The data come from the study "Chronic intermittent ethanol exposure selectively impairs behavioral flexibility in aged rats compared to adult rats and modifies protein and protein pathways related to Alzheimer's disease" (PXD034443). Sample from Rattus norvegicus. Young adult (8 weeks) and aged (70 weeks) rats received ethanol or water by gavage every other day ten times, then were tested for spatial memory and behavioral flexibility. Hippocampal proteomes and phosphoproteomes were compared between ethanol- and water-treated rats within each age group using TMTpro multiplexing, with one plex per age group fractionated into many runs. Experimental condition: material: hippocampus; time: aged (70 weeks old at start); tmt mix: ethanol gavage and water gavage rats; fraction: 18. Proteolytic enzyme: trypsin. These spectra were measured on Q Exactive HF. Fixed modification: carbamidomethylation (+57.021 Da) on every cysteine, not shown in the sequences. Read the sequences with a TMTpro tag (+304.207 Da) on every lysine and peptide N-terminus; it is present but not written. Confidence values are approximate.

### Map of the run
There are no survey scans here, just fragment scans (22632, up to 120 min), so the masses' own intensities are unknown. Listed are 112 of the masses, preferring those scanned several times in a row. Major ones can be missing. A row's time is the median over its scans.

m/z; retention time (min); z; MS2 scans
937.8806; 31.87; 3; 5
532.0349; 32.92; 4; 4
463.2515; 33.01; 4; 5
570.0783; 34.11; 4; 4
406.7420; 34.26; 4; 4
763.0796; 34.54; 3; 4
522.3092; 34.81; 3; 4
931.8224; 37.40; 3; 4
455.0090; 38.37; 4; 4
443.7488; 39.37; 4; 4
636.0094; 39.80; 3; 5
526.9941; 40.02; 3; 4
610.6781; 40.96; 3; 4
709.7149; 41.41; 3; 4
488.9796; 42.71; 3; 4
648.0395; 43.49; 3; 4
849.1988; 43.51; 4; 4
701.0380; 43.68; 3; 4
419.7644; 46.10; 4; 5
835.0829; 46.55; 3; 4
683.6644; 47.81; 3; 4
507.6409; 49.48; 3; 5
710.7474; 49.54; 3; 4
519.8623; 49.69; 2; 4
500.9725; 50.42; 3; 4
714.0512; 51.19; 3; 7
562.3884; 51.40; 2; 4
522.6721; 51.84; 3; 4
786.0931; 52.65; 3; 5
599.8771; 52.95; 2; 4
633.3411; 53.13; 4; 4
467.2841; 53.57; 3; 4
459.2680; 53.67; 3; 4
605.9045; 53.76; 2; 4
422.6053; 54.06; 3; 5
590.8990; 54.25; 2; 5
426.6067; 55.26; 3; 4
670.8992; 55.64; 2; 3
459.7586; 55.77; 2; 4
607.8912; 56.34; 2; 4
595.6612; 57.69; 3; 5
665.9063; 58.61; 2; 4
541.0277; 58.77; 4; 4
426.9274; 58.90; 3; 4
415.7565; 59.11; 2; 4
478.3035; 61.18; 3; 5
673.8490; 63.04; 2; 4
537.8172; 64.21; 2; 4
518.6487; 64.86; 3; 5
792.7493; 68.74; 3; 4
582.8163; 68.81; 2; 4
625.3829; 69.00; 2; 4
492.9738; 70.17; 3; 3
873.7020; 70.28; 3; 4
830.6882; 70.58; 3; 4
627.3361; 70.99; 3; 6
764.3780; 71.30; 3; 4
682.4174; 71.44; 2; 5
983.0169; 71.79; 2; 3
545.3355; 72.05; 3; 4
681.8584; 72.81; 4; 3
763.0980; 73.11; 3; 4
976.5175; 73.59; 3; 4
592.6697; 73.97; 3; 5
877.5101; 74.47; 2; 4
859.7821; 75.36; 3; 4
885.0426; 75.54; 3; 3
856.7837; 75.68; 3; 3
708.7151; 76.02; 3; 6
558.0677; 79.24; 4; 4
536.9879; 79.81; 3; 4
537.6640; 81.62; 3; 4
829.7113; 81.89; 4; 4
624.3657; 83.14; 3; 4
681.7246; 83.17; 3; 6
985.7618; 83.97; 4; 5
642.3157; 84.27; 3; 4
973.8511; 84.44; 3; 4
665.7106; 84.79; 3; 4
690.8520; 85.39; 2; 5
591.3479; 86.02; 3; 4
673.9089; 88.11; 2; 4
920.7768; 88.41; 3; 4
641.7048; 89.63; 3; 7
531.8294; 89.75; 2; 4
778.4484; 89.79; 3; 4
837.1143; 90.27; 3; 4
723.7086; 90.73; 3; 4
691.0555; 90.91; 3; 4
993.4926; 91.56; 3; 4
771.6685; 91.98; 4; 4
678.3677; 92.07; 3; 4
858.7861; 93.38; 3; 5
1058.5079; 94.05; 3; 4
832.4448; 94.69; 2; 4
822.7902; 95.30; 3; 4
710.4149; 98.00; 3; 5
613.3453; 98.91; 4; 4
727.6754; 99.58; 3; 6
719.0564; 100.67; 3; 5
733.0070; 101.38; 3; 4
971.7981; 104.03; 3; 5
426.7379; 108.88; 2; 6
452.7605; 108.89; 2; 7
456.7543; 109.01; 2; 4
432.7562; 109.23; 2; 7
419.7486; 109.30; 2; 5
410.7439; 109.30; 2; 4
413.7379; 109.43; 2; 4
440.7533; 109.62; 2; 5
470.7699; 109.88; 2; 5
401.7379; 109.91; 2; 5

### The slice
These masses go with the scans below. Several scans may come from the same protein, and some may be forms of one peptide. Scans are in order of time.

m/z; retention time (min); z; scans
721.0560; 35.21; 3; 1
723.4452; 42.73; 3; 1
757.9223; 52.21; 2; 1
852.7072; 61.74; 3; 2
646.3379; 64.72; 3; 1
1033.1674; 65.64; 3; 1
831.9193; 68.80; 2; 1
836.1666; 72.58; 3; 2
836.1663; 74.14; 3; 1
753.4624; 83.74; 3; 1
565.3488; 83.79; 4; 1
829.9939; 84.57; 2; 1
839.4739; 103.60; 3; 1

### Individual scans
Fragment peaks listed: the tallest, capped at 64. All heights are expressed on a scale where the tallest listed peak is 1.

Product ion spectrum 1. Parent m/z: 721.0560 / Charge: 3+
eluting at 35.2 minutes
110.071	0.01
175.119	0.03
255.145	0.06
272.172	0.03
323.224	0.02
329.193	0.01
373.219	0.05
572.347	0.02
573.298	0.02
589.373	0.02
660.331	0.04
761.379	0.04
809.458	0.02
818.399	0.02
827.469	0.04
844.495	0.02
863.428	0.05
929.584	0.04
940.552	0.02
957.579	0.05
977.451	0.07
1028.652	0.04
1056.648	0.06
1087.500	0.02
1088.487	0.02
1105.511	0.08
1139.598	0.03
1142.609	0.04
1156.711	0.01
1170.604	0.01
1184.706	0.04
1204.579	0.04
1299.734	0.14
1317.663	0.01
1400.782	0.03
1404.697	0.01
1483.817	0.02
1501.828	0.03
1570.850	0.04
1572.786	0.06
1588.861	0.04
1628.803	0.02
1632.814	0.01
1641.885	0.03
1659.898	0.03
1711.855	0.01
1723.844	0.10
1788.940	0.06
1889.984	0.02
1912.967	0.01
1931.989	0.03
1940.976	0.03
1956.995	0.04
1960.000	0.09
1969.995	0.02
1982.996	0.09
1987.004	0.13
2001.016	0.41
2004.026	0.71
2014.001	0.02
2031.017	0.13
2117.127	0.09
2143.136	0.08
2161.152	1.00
Putative IDs:
* QRPASLVQDTTSAETPR | 0.99
Protein: Heme oxygenase 1 (Hmox1, P06762)
What each peak is: 175.119 y1 +R, 272.172 y2 +P, 373.219 y3 +T, 573.298 y5 +AE, 660.331 y6 +S, 761.379 y7 +T, 977.451 y9 +DT, 1105.511 y10 +Q, 1204.579 y11 +V, 1317.663 y12 +L, 1404.697 y13 +S, 1572.786 y15 +PA, 589.373 b2 +QR, 844.495 b5 +PAS, 957.579 b6 +L, 1056.648 b7 +V, 1184.706 b8 +Q, 1299.734 b9 +D, 1400.782 b10 +T, 1501.828 b11 +T, 1588.861 b12 +S, 1659.898 b13 +A, 1788.940 b14 +E, 1889.984 b15 +T, 255.145 y2-NH3, 1087.500 y10-H2O, 1088.487 y10-NH3, 1711.855 y16-NH3, 572.347 b2-NH3, 827.469 b5-NH3, 940.552 b6-NH3, 1483.817 b11-H2O, 1570.850 b12-H2O, 1641.885 b13-H2O, 929.584 a6, 1028.652 a7, 1156.711 a8, 2161.152 prec

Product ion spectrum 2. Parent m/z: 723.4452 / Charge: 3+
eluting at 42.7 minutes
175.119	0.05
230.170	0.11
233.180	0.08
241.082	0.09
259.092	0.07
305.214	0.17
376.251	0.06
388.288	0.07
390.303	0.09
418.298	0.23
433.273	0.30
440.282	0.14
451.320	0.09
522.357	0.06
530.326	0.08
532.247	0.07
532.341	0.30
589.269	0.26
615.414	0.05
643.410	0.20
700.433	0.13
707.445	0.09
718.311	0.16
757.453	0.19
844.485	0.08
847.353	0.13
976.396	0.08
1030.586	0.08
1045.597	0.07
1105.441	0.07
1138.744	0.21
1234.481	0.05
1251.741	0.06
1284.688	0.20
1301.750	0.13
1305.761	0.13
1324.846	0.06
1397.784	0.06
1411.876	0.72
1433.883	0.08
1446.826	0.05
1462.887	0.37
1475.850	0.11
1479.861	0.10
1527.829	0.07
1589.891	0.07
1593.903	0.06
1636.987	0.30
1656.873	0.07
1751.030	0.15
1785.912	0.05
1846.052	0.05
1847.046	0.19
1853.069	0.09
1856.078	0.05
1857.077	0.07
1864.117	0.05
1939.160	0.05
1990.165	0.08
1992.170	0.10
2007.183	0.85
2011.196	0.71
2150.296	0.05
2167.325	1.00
Putative IDs:
* INPQSSVKPSAK | 0.99
Protein: COP9 signalosome subunit 7A (Cops7a, A0A8I5ZU93)
What each peak is: 451.320 y1 +K, 522.357 y2 +A, 1138.744 y5 +KPS, 1324.846 y7 +SV, 1411.876 y8 +S, 1636.987 y10 +PQ, 1751.030 y11 +N, 418.298 b1 +I, 532.341 b2 +N, 757.453 b4 +PQ, 844.485 b5 +S, 1030.586 b7 +SV, 1462.887 b8 +K, 390.303 a1, 305.214 intact tag

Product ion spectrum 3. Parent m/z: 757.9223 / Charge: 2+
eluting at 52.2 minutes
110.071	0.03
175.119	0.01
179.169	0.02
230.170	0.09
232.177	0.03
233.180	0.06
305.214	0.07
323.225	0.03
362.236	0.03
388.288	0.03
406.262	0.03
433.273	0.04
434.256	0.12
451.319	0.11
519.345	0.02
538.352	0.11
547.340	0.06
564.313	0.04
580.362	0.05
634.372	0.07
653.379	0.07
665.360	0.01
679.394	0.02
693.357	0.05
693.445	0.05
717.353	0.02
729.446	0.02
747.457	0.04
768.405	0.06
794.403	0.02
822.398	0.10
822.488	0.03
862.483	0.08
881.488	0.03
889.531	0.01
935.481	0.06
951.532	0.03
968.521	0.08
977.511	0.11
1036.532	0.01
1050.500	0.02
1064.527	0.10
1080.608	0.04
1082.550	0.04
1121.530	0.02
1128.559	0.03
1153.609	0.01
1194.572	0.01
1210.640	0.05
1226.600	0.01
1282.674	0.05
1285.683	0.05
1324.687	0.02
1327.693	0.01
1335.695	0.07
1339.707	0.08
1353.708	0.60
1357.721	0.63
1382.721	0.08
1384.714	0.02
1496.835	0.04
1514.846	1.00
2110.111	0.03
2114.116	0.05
Putative IDs:
* GAMEELEK | 0.90
Protein: Mothers against decapentaplegic homolog 1 (Smad1, P97588) (or a close relative)
What each peak is: 451.319 y1 +K, 580.362 y2 +E, 693.445 y3 +L, 822.488 y4 +E, 951.532 y5 +E, 1153.609 y7 +AM, 362.236 b1 +G, 433.273 b2 +A, 564.313 b3 +M, 693.357 b4 +E, 822.398 b5 +E, 935.481 b6 +L, 1064.527 b7 +E, 665.360 a4, 794.403 a5, 1036.532 a7, 1514.846 prec, 305.214 intact tag
Apparently also in the isolation window: EISIDDSK, charge 2, m/z 757.93; its peaks: 538.352 y2, 547.340 b2, 634.372 b3, 653.379 y3, 747.457 b4, 768.405 y4, 862.483 b5, 881.488 y5, 968.521 y6, 977.511 b6

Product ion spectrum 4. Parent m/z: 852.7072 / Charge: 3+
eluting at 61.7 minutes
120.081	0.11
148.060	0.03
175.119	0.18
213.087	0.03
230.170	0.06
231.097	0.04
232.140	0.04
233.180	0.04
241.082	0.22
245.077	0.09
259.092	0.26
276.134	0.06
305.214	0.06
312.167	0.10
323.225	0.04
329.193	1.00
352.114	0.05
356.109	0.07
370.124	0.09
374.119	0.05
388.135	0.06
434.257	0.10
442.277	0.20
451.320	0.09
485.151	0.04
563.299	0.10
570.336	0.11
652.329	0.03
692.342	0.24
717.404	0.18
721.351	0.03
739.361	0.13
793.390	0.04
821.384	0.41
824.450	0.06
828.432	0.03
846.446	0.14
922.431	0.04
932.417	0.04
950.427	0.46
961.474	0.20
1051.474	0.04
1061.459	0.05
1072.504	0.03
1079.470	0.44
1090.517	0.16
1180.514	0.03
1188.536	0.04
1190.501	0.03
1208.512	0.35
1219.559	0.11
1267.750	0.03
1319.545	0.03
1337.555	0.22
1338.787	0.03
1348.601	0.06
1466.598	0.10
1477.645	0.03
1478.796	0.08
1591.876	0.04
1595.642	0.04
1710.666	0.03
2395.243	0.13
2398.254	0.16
Putative IDs:
* EEEEEEEEEEDEFQIPGR | 0.99
Protein: Spartin (Spart, E9PT90)
What each peak is: 175.119 y1 +R, 232.140 y2 +G, 329.193 y3 +P, 442.277 y4 +I, 570.336 y5 +Q, 717.404 y6 +F, 846.446 y7 +E, 961.474 y8 +D, 1090.517 y9 +E, 1219.559 y10 +E, 1348.601 y11 +E, 1477.645 y12 +E, 434.257 b1 +E, 563.299 b2 +E, 692.342 b3 +E, 821.384 b4 +E, 950.427 b5 +E, 1079.470 b6 +E, 1208.512 b7 +E, 1337.555 b8 +E, 1466.598 b9 +E, 1595.642 b10 +E, 1710.666 b11 +D, 312.167 y3-NH3, 828.432 y7-H2O, 1072.504 y9-H2O, 932.417 b5-H2O, 1061.459 b6-H2O, 1190.501 b7-H2O, 1319.545 b8-H2O, 793.390 a4, 922.431 a5, 1051.474 a6, 1180.514 a7, 231.097 int. EE-CO, 241.082 int. EE-H2O, 245.077 int. ED, 259.092 int. EE, 276.134 int. FQ, 356.109 int. EED-H2O, 370.124 int. EEE-H2O, 374.119 int. EED, 388.135 int. EEE, 120.081 imm. F, 305.214 intact tag

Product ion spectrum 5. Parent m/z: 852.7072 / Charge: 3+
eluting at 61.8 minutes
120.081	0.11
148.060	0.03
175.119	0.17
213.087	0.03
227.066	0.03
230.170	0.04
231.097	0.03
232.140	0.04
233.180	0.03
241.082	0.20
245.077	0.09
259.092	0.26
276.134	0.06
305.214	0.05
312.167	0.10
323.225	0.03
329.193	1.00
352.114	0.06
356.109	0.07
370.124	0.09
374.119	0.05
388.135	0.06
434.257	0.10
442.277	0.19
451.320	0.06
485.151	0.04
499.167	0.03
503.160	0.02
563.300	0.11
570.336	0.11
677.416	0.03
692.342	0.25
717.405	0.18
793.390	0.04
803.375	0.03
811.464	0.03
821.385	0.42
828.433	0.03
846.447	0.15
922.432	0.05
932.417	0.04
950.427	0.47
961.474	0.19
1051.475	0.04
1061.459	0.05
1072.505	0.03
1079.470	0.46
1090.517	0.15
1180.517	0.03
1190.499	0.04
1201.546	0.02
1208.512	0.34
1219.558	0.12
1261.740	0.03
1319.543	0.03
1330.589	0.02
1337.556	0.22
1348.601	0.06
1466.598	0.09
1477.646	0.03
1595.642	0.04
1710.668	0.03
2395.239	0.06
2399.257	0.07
The same precursor as scan 4 and at about the same time. The peaks in common include that scan's y5, y6, y7, y8, y9, y10, y11 and y12.
Putative IDs:
* EEEEEEEEEEDEFQIPGR | 0.99
Protein: Spartin (Spart, E9PT90)
What each peak is: 175.119 y1 +R, 232.140 y2 +G, 329.193 y3 +P, 442.277 y4 +I, 570.336 y5 +Q, 717.405 y6 +F, 846.447 y7 +E, 961.474 y8 +D, 1090.517 y9 +E, 1219.558 y10 +E, 1348.601 y11 +E, 1477.646 y12 +E, 434.257 b1 +E, 563.300 b2 +E, 692.342 b3 +E, 821.385 b4 +E, 950.427 b5 +E, 1079.470 b6 +E, 1208.512 b7 +E, 1337.556 b8 +E, 1466.598 b9 +E, 1595.642 b10 +E, 1710.668 b11 +D, 312.167 y3-NH3, 828.433 y7-H2O, 1072.505 y9-H2O, 1201.546 y10-H2O, 1330.589 y11-H2O, 803.375 b4-H2O, 932.417 b5-H2O, 1061.459 b6-H2O, 1190.499 b7-H2O, 1319.543 b8-H2O, 793.390 a4, 922.432 a5, 1051.475 a6, 1180.517 a7, 227.066 int. ED-H2O, 231.097 int. EE-CO, 241.082 int. EE-H2O, 245.077 int. ED, 259.092 int. EE, 276.134 int. FQ, 356.109 int. EED-H2O, 370.124 int. EEE-H2O, 374.119 int. EED, 388.135 int. EEE, 503.160 int. EEED, 120.081 imm. F, 305.214 intact tag

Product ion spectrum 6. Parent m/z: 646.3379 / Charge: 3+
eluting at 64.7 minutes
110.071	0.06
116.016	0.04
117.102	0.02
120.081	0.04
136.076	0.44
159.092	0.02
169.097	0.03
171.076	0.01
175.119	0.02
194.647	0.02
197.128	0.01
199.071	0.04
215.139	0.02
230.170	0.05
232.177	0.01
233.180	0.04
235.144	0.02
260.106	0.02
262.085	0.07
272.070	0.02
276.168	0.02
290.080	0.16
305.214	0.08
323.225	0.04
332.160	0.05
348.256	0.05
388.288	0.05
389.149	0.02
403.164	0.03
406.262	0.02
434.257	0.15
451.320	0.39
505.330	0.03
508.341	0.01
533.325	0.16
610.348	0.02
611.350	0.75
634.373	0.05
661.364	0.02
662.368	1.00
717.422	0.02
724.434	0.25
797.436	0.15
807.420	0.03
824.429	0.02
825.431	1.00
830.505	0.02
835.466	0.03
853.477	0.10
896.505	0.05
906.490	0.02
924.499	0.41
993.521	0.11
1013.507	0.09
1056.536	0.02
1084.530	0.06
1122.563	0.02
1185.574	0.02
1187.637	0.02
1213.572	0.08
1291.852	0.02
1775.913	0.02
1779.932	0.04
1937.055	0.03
Putative IDs:
* EVEYVCELCK | 0.99
Protein: LIM and cysteine-rich domains protein 1 (Lmcd1, Q6AYF2)
What each peak is: 451.320 y1 +K, 611.350 y2 +C, 724.434 y3 +L, 853.477 y4 +E, 1013.507 y5 +C, 434.257 b1 +E, 533.325 b2 +V, 662.368 b3 +E, 825.431 b4 +Y, 924.499 b5 +V, 1084.530 b6 +C, 1213.572 b7 +E, 835.466 y4-H2O, 807.420 b4-H2O, 906.490 b5-H2O, 406.262 a1, 505.330 a2, 634.373 a3, 797.436 a4, 896.505 a5, 1056.536 a6, 1185.574 a7, 260.106 int. VC, 262.085 int. CE-CO, 272.070 int. CE-H2O, 290.080 int. CE, 389.149 int. VCE, 403.164 int. CEL, 136.076 imm. Y, 305.214 intact tag

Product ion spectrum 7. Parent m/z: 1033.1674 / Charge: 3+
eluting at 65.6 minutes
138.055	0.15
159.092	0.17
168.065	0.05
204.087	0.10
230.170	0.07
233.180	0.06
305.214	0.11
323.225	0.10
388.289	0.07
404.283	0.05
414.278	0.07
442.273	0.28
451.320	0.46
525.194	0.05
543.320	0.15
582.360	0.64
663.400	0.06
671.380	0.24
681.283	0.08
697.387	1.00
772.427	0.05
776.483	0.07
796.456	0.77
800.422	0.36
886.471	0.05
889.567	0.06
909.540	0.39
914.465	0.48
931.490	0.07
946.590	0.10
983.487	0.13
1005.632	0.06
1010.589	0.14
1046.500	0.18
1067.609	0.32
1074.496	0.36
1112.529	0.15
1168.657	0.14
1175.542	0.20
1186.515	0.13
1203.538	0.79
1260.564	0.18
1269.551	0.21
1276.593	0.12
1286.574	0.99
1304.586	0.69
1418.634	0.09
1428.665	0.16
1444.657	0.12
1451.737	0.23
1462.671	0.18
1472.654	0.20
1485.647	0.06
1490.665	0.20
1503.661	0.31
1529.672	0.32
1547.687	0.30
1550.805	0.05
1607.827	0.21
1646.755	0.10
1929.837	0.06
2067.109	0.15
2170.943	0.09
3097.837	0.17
Putative IDs:
* HTQENCETWGVN(-17.03)GETGTLVDMK | 0.70
Protein: T-complex protein 1 subunit gamma (Cct3, Q6P502), if the peptide is right
What each peak is: 451.320 y1 +K, 582.360 y2 +M, 697.387 y3 +D, 796.456 y4 +V, 909.540 y5 +L, 1010.589 y6 +T, 1067.609 y7 +G, 1168.657 y8 +T, 1451.737 y11 +N(-17.03)GE, 1550.805 y12 +V, 1607.827 y13 +G, 442.273 b1 +H, 543.320 b2 +T, 671.380 b3 +Q, 800.422 b4 +E, 914.465 b5 +N, 1074.496 b6 +C, 1203.538 b7 +E, 1304.586 b8 +T, 1490.665 b9 +W, 1547.687 b10 +G, 1646.755 b11 +V, 1929.837 b14 +N(-17.03)GE, 1186.515 b7-NH3, 1286.574 b8-H2O, 1472.654 b9-H2O, 1529.672 b10-H2O, 2170.943 b17-H2O, 414.278 a1, 772.427 a4, 886.471 a5, 1046.500 a6, 1175.542 a7, 1276.593 a8, 1462.671 a9, 159.092 imm. W, 305.214 intact tag

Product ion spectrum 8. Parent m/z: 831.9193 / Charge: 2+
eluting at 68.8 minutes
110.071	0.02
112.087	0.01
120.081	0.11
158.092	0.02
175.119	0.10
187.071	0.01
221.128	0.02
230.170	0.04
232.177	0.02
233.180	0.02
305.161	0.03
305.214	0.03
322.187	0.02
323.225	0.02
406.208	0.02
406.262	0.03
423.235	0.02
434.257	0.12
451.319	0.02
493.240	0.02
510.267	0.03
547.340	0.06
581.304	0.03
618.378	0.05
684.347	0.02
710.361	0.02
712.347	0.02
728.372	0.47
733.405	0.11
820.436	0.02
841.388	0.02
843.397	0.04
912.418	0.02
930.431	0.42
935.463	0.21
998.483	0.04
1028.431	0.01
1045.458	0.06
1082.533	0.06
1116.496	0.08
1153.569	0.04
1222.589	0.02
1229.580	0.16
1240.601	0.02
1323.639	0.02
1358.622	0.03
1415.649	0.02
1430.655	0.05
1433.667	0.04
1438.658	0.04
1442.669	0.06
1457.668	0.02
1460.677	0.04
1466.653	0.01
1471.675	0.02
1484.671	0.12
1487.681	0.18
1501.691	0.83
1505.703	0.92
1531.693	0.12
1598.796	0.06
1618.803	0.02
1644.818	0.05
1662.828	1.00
Putative IDs:
* ELADSDFASTFR | 0.99
Protein: COP9 signalosome subunit 7A (Cops7a, A0A8I5ZU93)
What each peak is: 175.119 y1 +R, 322.187 y2 +F, 423.235 y3 +T, 510.267 y4 +S, 581.304 y5 +A, 728.372 y6 +F, 843.397 y7 +D, 930.431 y8 +S, 1045.458 y9 +D, 1116.496 y10 +A, 1229.580 y11 +L, 434.257 b1 +E, 547.340 b2 +L, 618.378 b3 +A, 733.405 b4 +D, 820.436 b5 +S, 935.463 b6 +D, 1082.533 b7 +F, 1153.569 b8 +A, 1240.601 b9 +S, 158.092 y1-NH3, 305.161 y2-NH3, 406.208 y3-NH3, 493.240 y4-NH3, 710.361 y6-H2O, 912.418 y8-H2O, 1028.431 y9-NH3, 1222.589 b9-H2O, 1323.639 b10-H2O, 406.262 a1, 1662.828 prec, 112.087 imm. R-NH3, 120.081 imm. F, 305.214 intact tag

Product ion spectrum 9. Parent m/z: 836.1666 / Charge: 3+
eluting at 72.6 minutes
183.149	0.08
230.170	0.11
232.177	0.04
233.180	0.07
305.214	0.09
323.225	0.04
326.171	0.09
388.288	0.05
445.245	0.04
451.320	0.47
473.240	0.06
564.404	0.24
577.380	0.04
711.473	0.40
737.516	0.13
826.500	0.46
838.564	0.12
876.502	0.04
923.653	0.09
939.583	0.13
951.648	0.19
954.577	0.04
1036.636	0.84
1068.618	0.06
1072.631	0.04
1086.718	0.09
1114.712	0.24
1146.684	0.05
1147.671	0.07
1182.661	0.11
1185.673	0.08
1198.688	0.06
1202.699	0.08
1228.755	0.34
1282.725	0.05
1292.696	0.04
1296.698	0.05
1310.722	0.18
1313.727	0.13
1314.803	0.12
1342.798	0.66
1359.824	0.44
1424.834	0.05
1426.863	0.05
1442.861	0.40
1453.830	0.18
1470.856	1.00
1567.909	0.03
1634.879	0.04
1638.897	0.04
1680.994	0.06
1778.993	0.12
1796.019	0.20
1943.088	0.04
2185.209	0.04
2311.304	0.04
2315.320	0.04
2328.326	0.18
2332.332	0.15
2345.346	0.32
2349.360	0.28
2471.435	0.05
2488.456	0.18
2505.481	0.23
Putative IDs:
* KTLYNNQPIDFLK | 0.99
Protein: Bleomycin hydrolase (Blmh, P70645)
What each peak is: 451.320 y1 +K, 564.404 y2 +L, 711.473 y3 +F, 826.500 y4 +D, 939.583 y5 +I, 1036.636 y6 +P, 737.516 b1 +K, 838.564 b2 +T, 951.648 b3 +L, 1114.712 b4 +Y, 1228.755 b5 +N, 1342.798 b6 +N, 1470.856 b7 +Q, 1567.909 b8 +P, 1680.994 b9 +I, 1796.019 b10 +D, 1943.088 b11 +F, 1146.684 y7-H2O, 1147.671 y7-NH3, 1453.830 b7-NH3, 1778.993 b10-NH3, 923.653 a3, 1086.718 a4, 1314.803 a6, 1442.861 a7, 326.171 int. PID, 473.240 int. PIDF, 305.214 intact tag

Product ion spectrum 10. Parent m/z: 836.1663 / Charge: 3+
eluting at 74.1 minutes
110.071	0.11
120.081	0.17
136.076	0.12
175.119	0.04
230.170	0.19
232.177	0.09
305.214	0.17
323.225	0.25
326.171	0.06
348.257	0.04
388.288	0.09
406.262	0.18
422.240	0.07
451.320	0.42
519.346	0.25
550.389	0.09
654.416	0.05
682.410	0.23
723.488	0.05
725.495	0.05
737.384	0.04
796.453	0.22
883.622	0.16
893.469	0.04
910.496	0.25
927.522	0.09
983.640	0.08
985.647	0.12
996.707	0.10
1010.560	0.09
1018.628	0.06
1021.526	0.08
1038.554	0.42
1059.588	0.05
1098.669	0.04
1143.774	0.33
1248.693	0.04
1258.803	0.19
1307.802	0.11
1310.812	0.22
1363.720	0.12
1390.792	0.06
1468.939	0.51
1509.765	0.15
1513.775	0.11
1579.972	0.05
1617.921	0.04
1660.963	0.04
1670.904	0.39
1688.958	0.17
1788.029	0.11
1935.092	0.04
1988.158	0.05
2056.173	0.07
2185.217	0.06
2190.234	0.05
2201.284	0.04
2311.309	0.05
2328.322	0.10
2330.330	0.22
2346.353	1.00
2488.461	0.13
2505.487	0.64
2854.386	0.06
Putative IDs:
* TLYNNQPIDFLKK | 0.99
Protein: Bleomycin hydrolase (Blmh, P70645)
What each peak is: 451.320 y1 +K, 883.622 y2 +K, 996.707 y3 +L, 1143.774 y4 +F, 1258.803 y5 +D, 1468.939 y7 +PI, 1988.158 y11, 406.262 b1 +T, 519.346 b2 +L, 682.410 b3 +Y, 796.453 b4 +N, 910.496 b5 +N, 1038.554 b6 +Q, 1248.693 b8 +PI, 1363.720 b9 +D, 2056.173 b12 +FLK, 1579.972 y8-NH3, 893.469 b5-NH3, 1021.526 b6-NH3, 654.416 a3, 1010.560 a6, 326.171 int. PID, 1018.628 int. PIDFLK, 120.081 imm. F, 136.076 imm. Y, 305.214 intact tag

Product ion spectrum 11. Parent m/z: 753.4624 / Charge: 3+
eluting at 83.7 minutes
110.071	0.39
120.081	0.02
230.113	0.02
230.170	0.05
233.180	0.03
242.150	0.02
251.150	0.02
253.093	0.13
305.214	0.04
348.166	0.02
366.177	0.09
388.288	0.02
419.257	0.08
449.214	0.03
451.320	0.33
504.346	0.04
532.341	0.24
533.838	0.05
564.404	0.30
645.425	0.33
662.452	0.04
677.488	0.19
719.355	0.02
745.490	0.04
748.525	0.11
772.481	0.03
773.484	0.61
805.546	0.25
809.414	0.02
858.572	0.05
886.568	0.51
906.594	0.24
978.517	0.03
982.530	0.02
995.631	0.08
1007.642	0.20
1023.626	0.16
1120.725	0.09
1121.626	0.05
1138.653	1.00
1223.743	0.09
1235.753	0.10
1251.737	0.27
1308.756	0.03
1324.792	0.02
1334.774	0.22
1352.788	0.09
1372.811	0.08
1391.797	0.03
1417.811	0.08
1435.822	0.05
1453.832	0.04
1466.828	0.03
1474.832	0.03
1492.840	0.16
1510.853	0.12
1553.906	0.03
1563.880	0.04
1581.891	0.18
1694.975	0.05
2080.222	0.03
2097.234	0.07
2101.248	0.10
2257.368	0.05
Putative IDs:
* NILQLHDLTTGALLK | 0.99
Protein: Prolyl endopeptidase (Prep, O70196)
What each peak is: 451.320 y1 +K, 564.404 y2 +L, 677.488 y3 +L, 748.525 y4 +A, 805.546 y5 +G, 906.594 y6 +T, 1007.642 y7 +T, 1120.725 y8 +L, 1235.753 y9 +D, 1372.811 y10 +H, 419.257 b1 +N, 532.341 b2 +I, 645.425 b3 +L, 773.484 b4 +Q, 886.568 b5 +L, 1023.626 b6 +H, 1138.653 b7 +D, 1251.737 b8 +L, 1352.788 b9 +T, 1453.832 b10 +T, 1510.853 b11 +G, 1581.891 b12 +A, 1694.975 b13 +L, 1121.626 b7-NH3, 1334.774 b9-H2O, 1435.822 b10-H2O, 1492.840 b11-H2O, 1563.880 b12-H2O, 504.346 a2, 745.490 a4, 858.572 a5, 995.631 a6, 1223.743 a8, 1324.792 a9, 1553.906 a12, 230.113 int. TGA, 242.150 int. LQ, 251.150 int. LH, 253.093 int. HD, 366.177 int. LHD, 110.071 imm. H, 305.214 intact tag

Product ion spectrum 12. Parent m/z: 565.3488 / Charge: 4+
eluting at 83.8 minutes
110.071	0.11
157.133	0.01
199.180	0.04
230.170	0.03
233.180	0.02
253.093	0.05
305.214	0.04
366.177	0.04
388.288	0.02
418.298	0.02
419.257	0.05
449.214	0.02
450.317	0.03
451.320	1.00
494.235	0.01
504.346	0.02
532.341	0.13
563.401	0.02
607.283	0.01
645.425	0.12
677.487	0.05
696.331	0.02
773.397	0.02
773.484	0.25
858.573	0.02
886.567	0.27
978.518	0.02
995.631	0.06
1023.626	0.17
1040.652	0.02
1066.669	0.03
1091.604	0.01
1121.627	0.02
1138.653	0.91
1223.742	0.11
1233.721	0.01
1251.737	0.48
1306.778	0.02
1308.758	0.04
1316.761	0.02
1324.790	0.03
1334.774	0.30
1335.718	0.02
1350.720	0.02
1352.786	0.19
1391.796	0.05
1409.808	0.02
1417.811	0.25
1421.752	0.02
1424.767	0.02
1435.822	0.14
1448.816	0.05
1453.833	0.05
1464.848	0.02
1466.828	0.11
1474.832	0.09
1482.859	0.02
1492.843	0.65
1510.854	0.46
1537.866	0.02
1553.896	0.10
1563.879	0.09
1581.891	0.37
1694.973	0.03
Same neutral mass as scan 11, in a different charge state and at about the same time. Shared peaks include scan 11's b8, b9, b10, b11, b12, b13, y1 and y3.
Putative IDs:
* NILQLHDLTTGALLK | 0.99
Protein: Prolyl endopeptidase (Prep, O70196)
What each peak is: 451.320 y1 +K, 677.487 y3 +LL, 419.257 b1 +N, 532.341 b2 +I, 645.425 b3 +L, 773.484 b4 +Q, 886.567 b5 +L, 1023.626 b6 +H, 1138.653 b7 +D, 1251.737 b8 +L, 1352.786 b9 +T, 1453.833 b10 +T, 1510.854 b11 +G, 1581.891 b12 +A, 1694.973 b13 +L, 1121.627 b7-NH3, 1233.721 b8-H2O, 1334.774 b9-H2O, 1435.822 b10-H2O, 1492.843 b11-H2O, 1563.879 b12-H2O, 504.346 a2, 858.573 a5, 995.631 a6, 1223.742 a8, 1324.790 a9, 1482.859 a11, 1553.896 a12, 253.093 int. HD, 366.177 int. LHD, 494.235 int. QLHD, 110.071 imm. H, 305.214 intact tag

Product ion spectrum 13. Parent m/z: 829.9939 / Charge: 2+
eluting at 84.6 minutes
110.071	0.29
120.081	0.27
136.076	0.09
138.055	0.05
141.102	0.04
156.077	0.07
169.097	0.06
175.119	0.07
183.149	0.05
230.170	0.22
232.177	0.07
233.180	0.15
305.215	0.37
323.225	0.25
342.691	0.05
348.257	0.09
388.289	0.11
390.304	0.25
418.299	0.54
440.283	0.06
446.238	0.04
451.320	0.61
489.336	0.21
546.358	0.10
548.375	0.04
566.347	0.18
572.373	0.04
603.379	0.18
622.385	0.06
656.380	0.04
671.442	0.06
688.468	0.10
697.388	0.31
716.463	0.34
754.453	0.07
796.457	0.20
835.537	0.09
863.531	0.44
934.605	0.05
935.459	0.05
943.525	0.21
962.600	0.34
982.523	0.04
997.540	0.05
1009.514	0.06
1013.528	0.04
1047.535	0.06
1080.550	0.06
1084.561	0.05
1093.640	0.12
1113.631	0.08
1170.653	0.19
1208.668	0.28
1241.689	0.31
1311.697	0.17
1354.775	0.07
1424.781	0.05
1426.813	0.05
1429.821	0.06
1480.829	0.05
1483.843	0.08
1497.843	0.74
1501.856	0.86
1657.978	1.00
Putative IDs:
* IAGGLFVMDK | 0.99
Protein: Polypeptide N-acetylgalactosaminyltransferase (Galnt2, B5DF50)
What each peak is: 451.320 y1 +K, 566.347 y2 +D, 697.388 y3 +M, 796.457 y4 +V, 943.525 y5 +F, 1113.631 y7 +GL, 1170.653 y8 +G, 1241.689 y9 +A, 418.299 b1 +I, 489.336 b2 +A, 546.358 b3 +G, 603.379 b4 +G, 716.463 b5 +L, 863.531 b6 +F, 962.600 b7 +V, 1093.640 b8 +M, 1208.668 b9 +D, 390.304 a1, 688.468 a5, 835.537 a6, 934.605 a7, 120.081 imm. F, 305.215 intact tag

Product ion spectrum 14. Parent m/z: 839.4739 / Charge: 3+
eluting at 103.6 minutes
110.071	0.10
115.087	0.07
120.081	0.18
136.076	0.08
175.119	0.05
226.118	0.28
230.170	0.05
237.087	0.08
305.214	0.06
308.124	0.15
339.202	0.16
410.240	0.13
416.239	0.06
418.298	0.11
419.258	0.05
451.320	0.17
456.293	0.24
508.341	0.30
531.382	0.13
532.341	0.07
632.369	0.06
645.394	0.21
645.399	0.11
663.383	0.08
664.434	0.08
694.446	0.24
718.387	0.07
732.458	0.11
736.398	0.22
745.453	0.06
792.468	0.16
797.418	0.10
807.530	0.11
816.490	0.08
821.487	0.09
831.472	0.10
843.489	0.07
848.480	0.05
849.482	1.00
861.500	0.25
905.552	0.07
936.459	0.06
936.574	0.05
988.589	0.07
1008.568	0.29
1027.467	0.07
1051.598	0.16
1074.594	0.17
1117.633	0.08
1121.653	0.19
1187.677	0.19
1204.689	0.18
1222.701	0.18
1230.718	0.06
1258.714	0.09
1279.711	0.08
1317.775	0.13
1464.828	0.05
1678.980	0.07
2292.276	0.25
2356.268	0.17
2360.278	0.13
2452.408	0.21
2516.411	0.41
Putative IDs:
* NILSEFITIEM(+15.99)LFHGK | 0.99
Protein: CBY1 interacting BAR domain containing 1 (Cibar1, A0A8I6AE84)
What each peak is: 451.320 y1 +K, 508.341 y2 +G, 645.399 y3 +H, 792.468 y4 +F, 905.552 y5 +L, 419.258 b1 +N, 532.341 b2 +I, 732.458 b4 +LS, 861.500 b5 +E, 1008.568 b6 +F, 1121.653 b7 +I, 1222.701 b8 +T, 1464.828 b10 +IE, 988.589 y6-CH4SO, 1117.633 y7-CH4SO, 1230.718 y8-CH4SO, 843.489 b5-H2O, 1204.689 b8-H2O, 1317.775 b9-H2O, 1258.714 prec++, 2516.411 prec, 110.071 imm. H, 120.081 imm. F, 305.214 intact tag

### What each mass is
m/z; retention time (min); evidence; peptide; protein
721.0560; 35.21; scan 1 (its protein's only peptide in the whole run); QRPASLVQDTTSAETPR; Hmox1 (rests on one peptide)
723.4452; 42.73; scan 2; INPQSSVKPSAK; Cops7a
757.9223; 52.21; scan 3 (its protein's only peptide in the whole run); GAMEELEK; Smad1 (or a close relative) (rests on one peptide)
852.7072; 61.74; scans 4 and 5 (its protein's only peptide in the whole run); EEEEEEEEEEDEFQIPGR; Spart (rests on one peptide)
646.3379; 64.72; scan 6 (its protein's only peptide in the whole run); EVEYVCELCK; Lmcd1 (rests on one peptide)
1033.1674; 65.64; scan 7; HTQENCETWGVN(-17.03)GETGTLVDMK (uncertain); Cct3, if the peptide is right
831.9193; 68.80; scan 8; ELADSDFASTFR; Cops7a
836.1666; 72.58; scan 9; KTLYNNQPIDFLK; Blmh
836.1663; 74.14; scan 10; TLYNNQPIDFLKK; Blmh
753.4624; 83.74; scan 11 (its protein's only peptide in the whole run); NILQLHDLTTGALLK; Prep (rests on one peptide)
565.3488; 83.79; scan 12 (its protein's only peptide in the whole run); NILQLHDLTTGALLK; Prep (rests on one peptide)
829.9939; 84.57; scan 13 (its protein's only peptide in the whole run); IAGGLFVMDK; Galnt2 (rests on one peptide)
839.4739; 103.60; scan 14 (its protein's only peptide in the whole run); NILSEFITIEM(+15.99)LFHGK; Cibar1 (rests on one peptide)

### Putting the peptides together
- Scans 2 and 8: 2 peptides of COP9 signalosome subunit 7A (Cops7a, A0A8I5ZU93). These scans cover residues 68-79 and 280-291 of its 291 residues.
- Scans 9 and 10: 2 peptides of Bleomycin hydrolase (Blmh, P70645). These scans cover residues 297-310 of its 454 residues.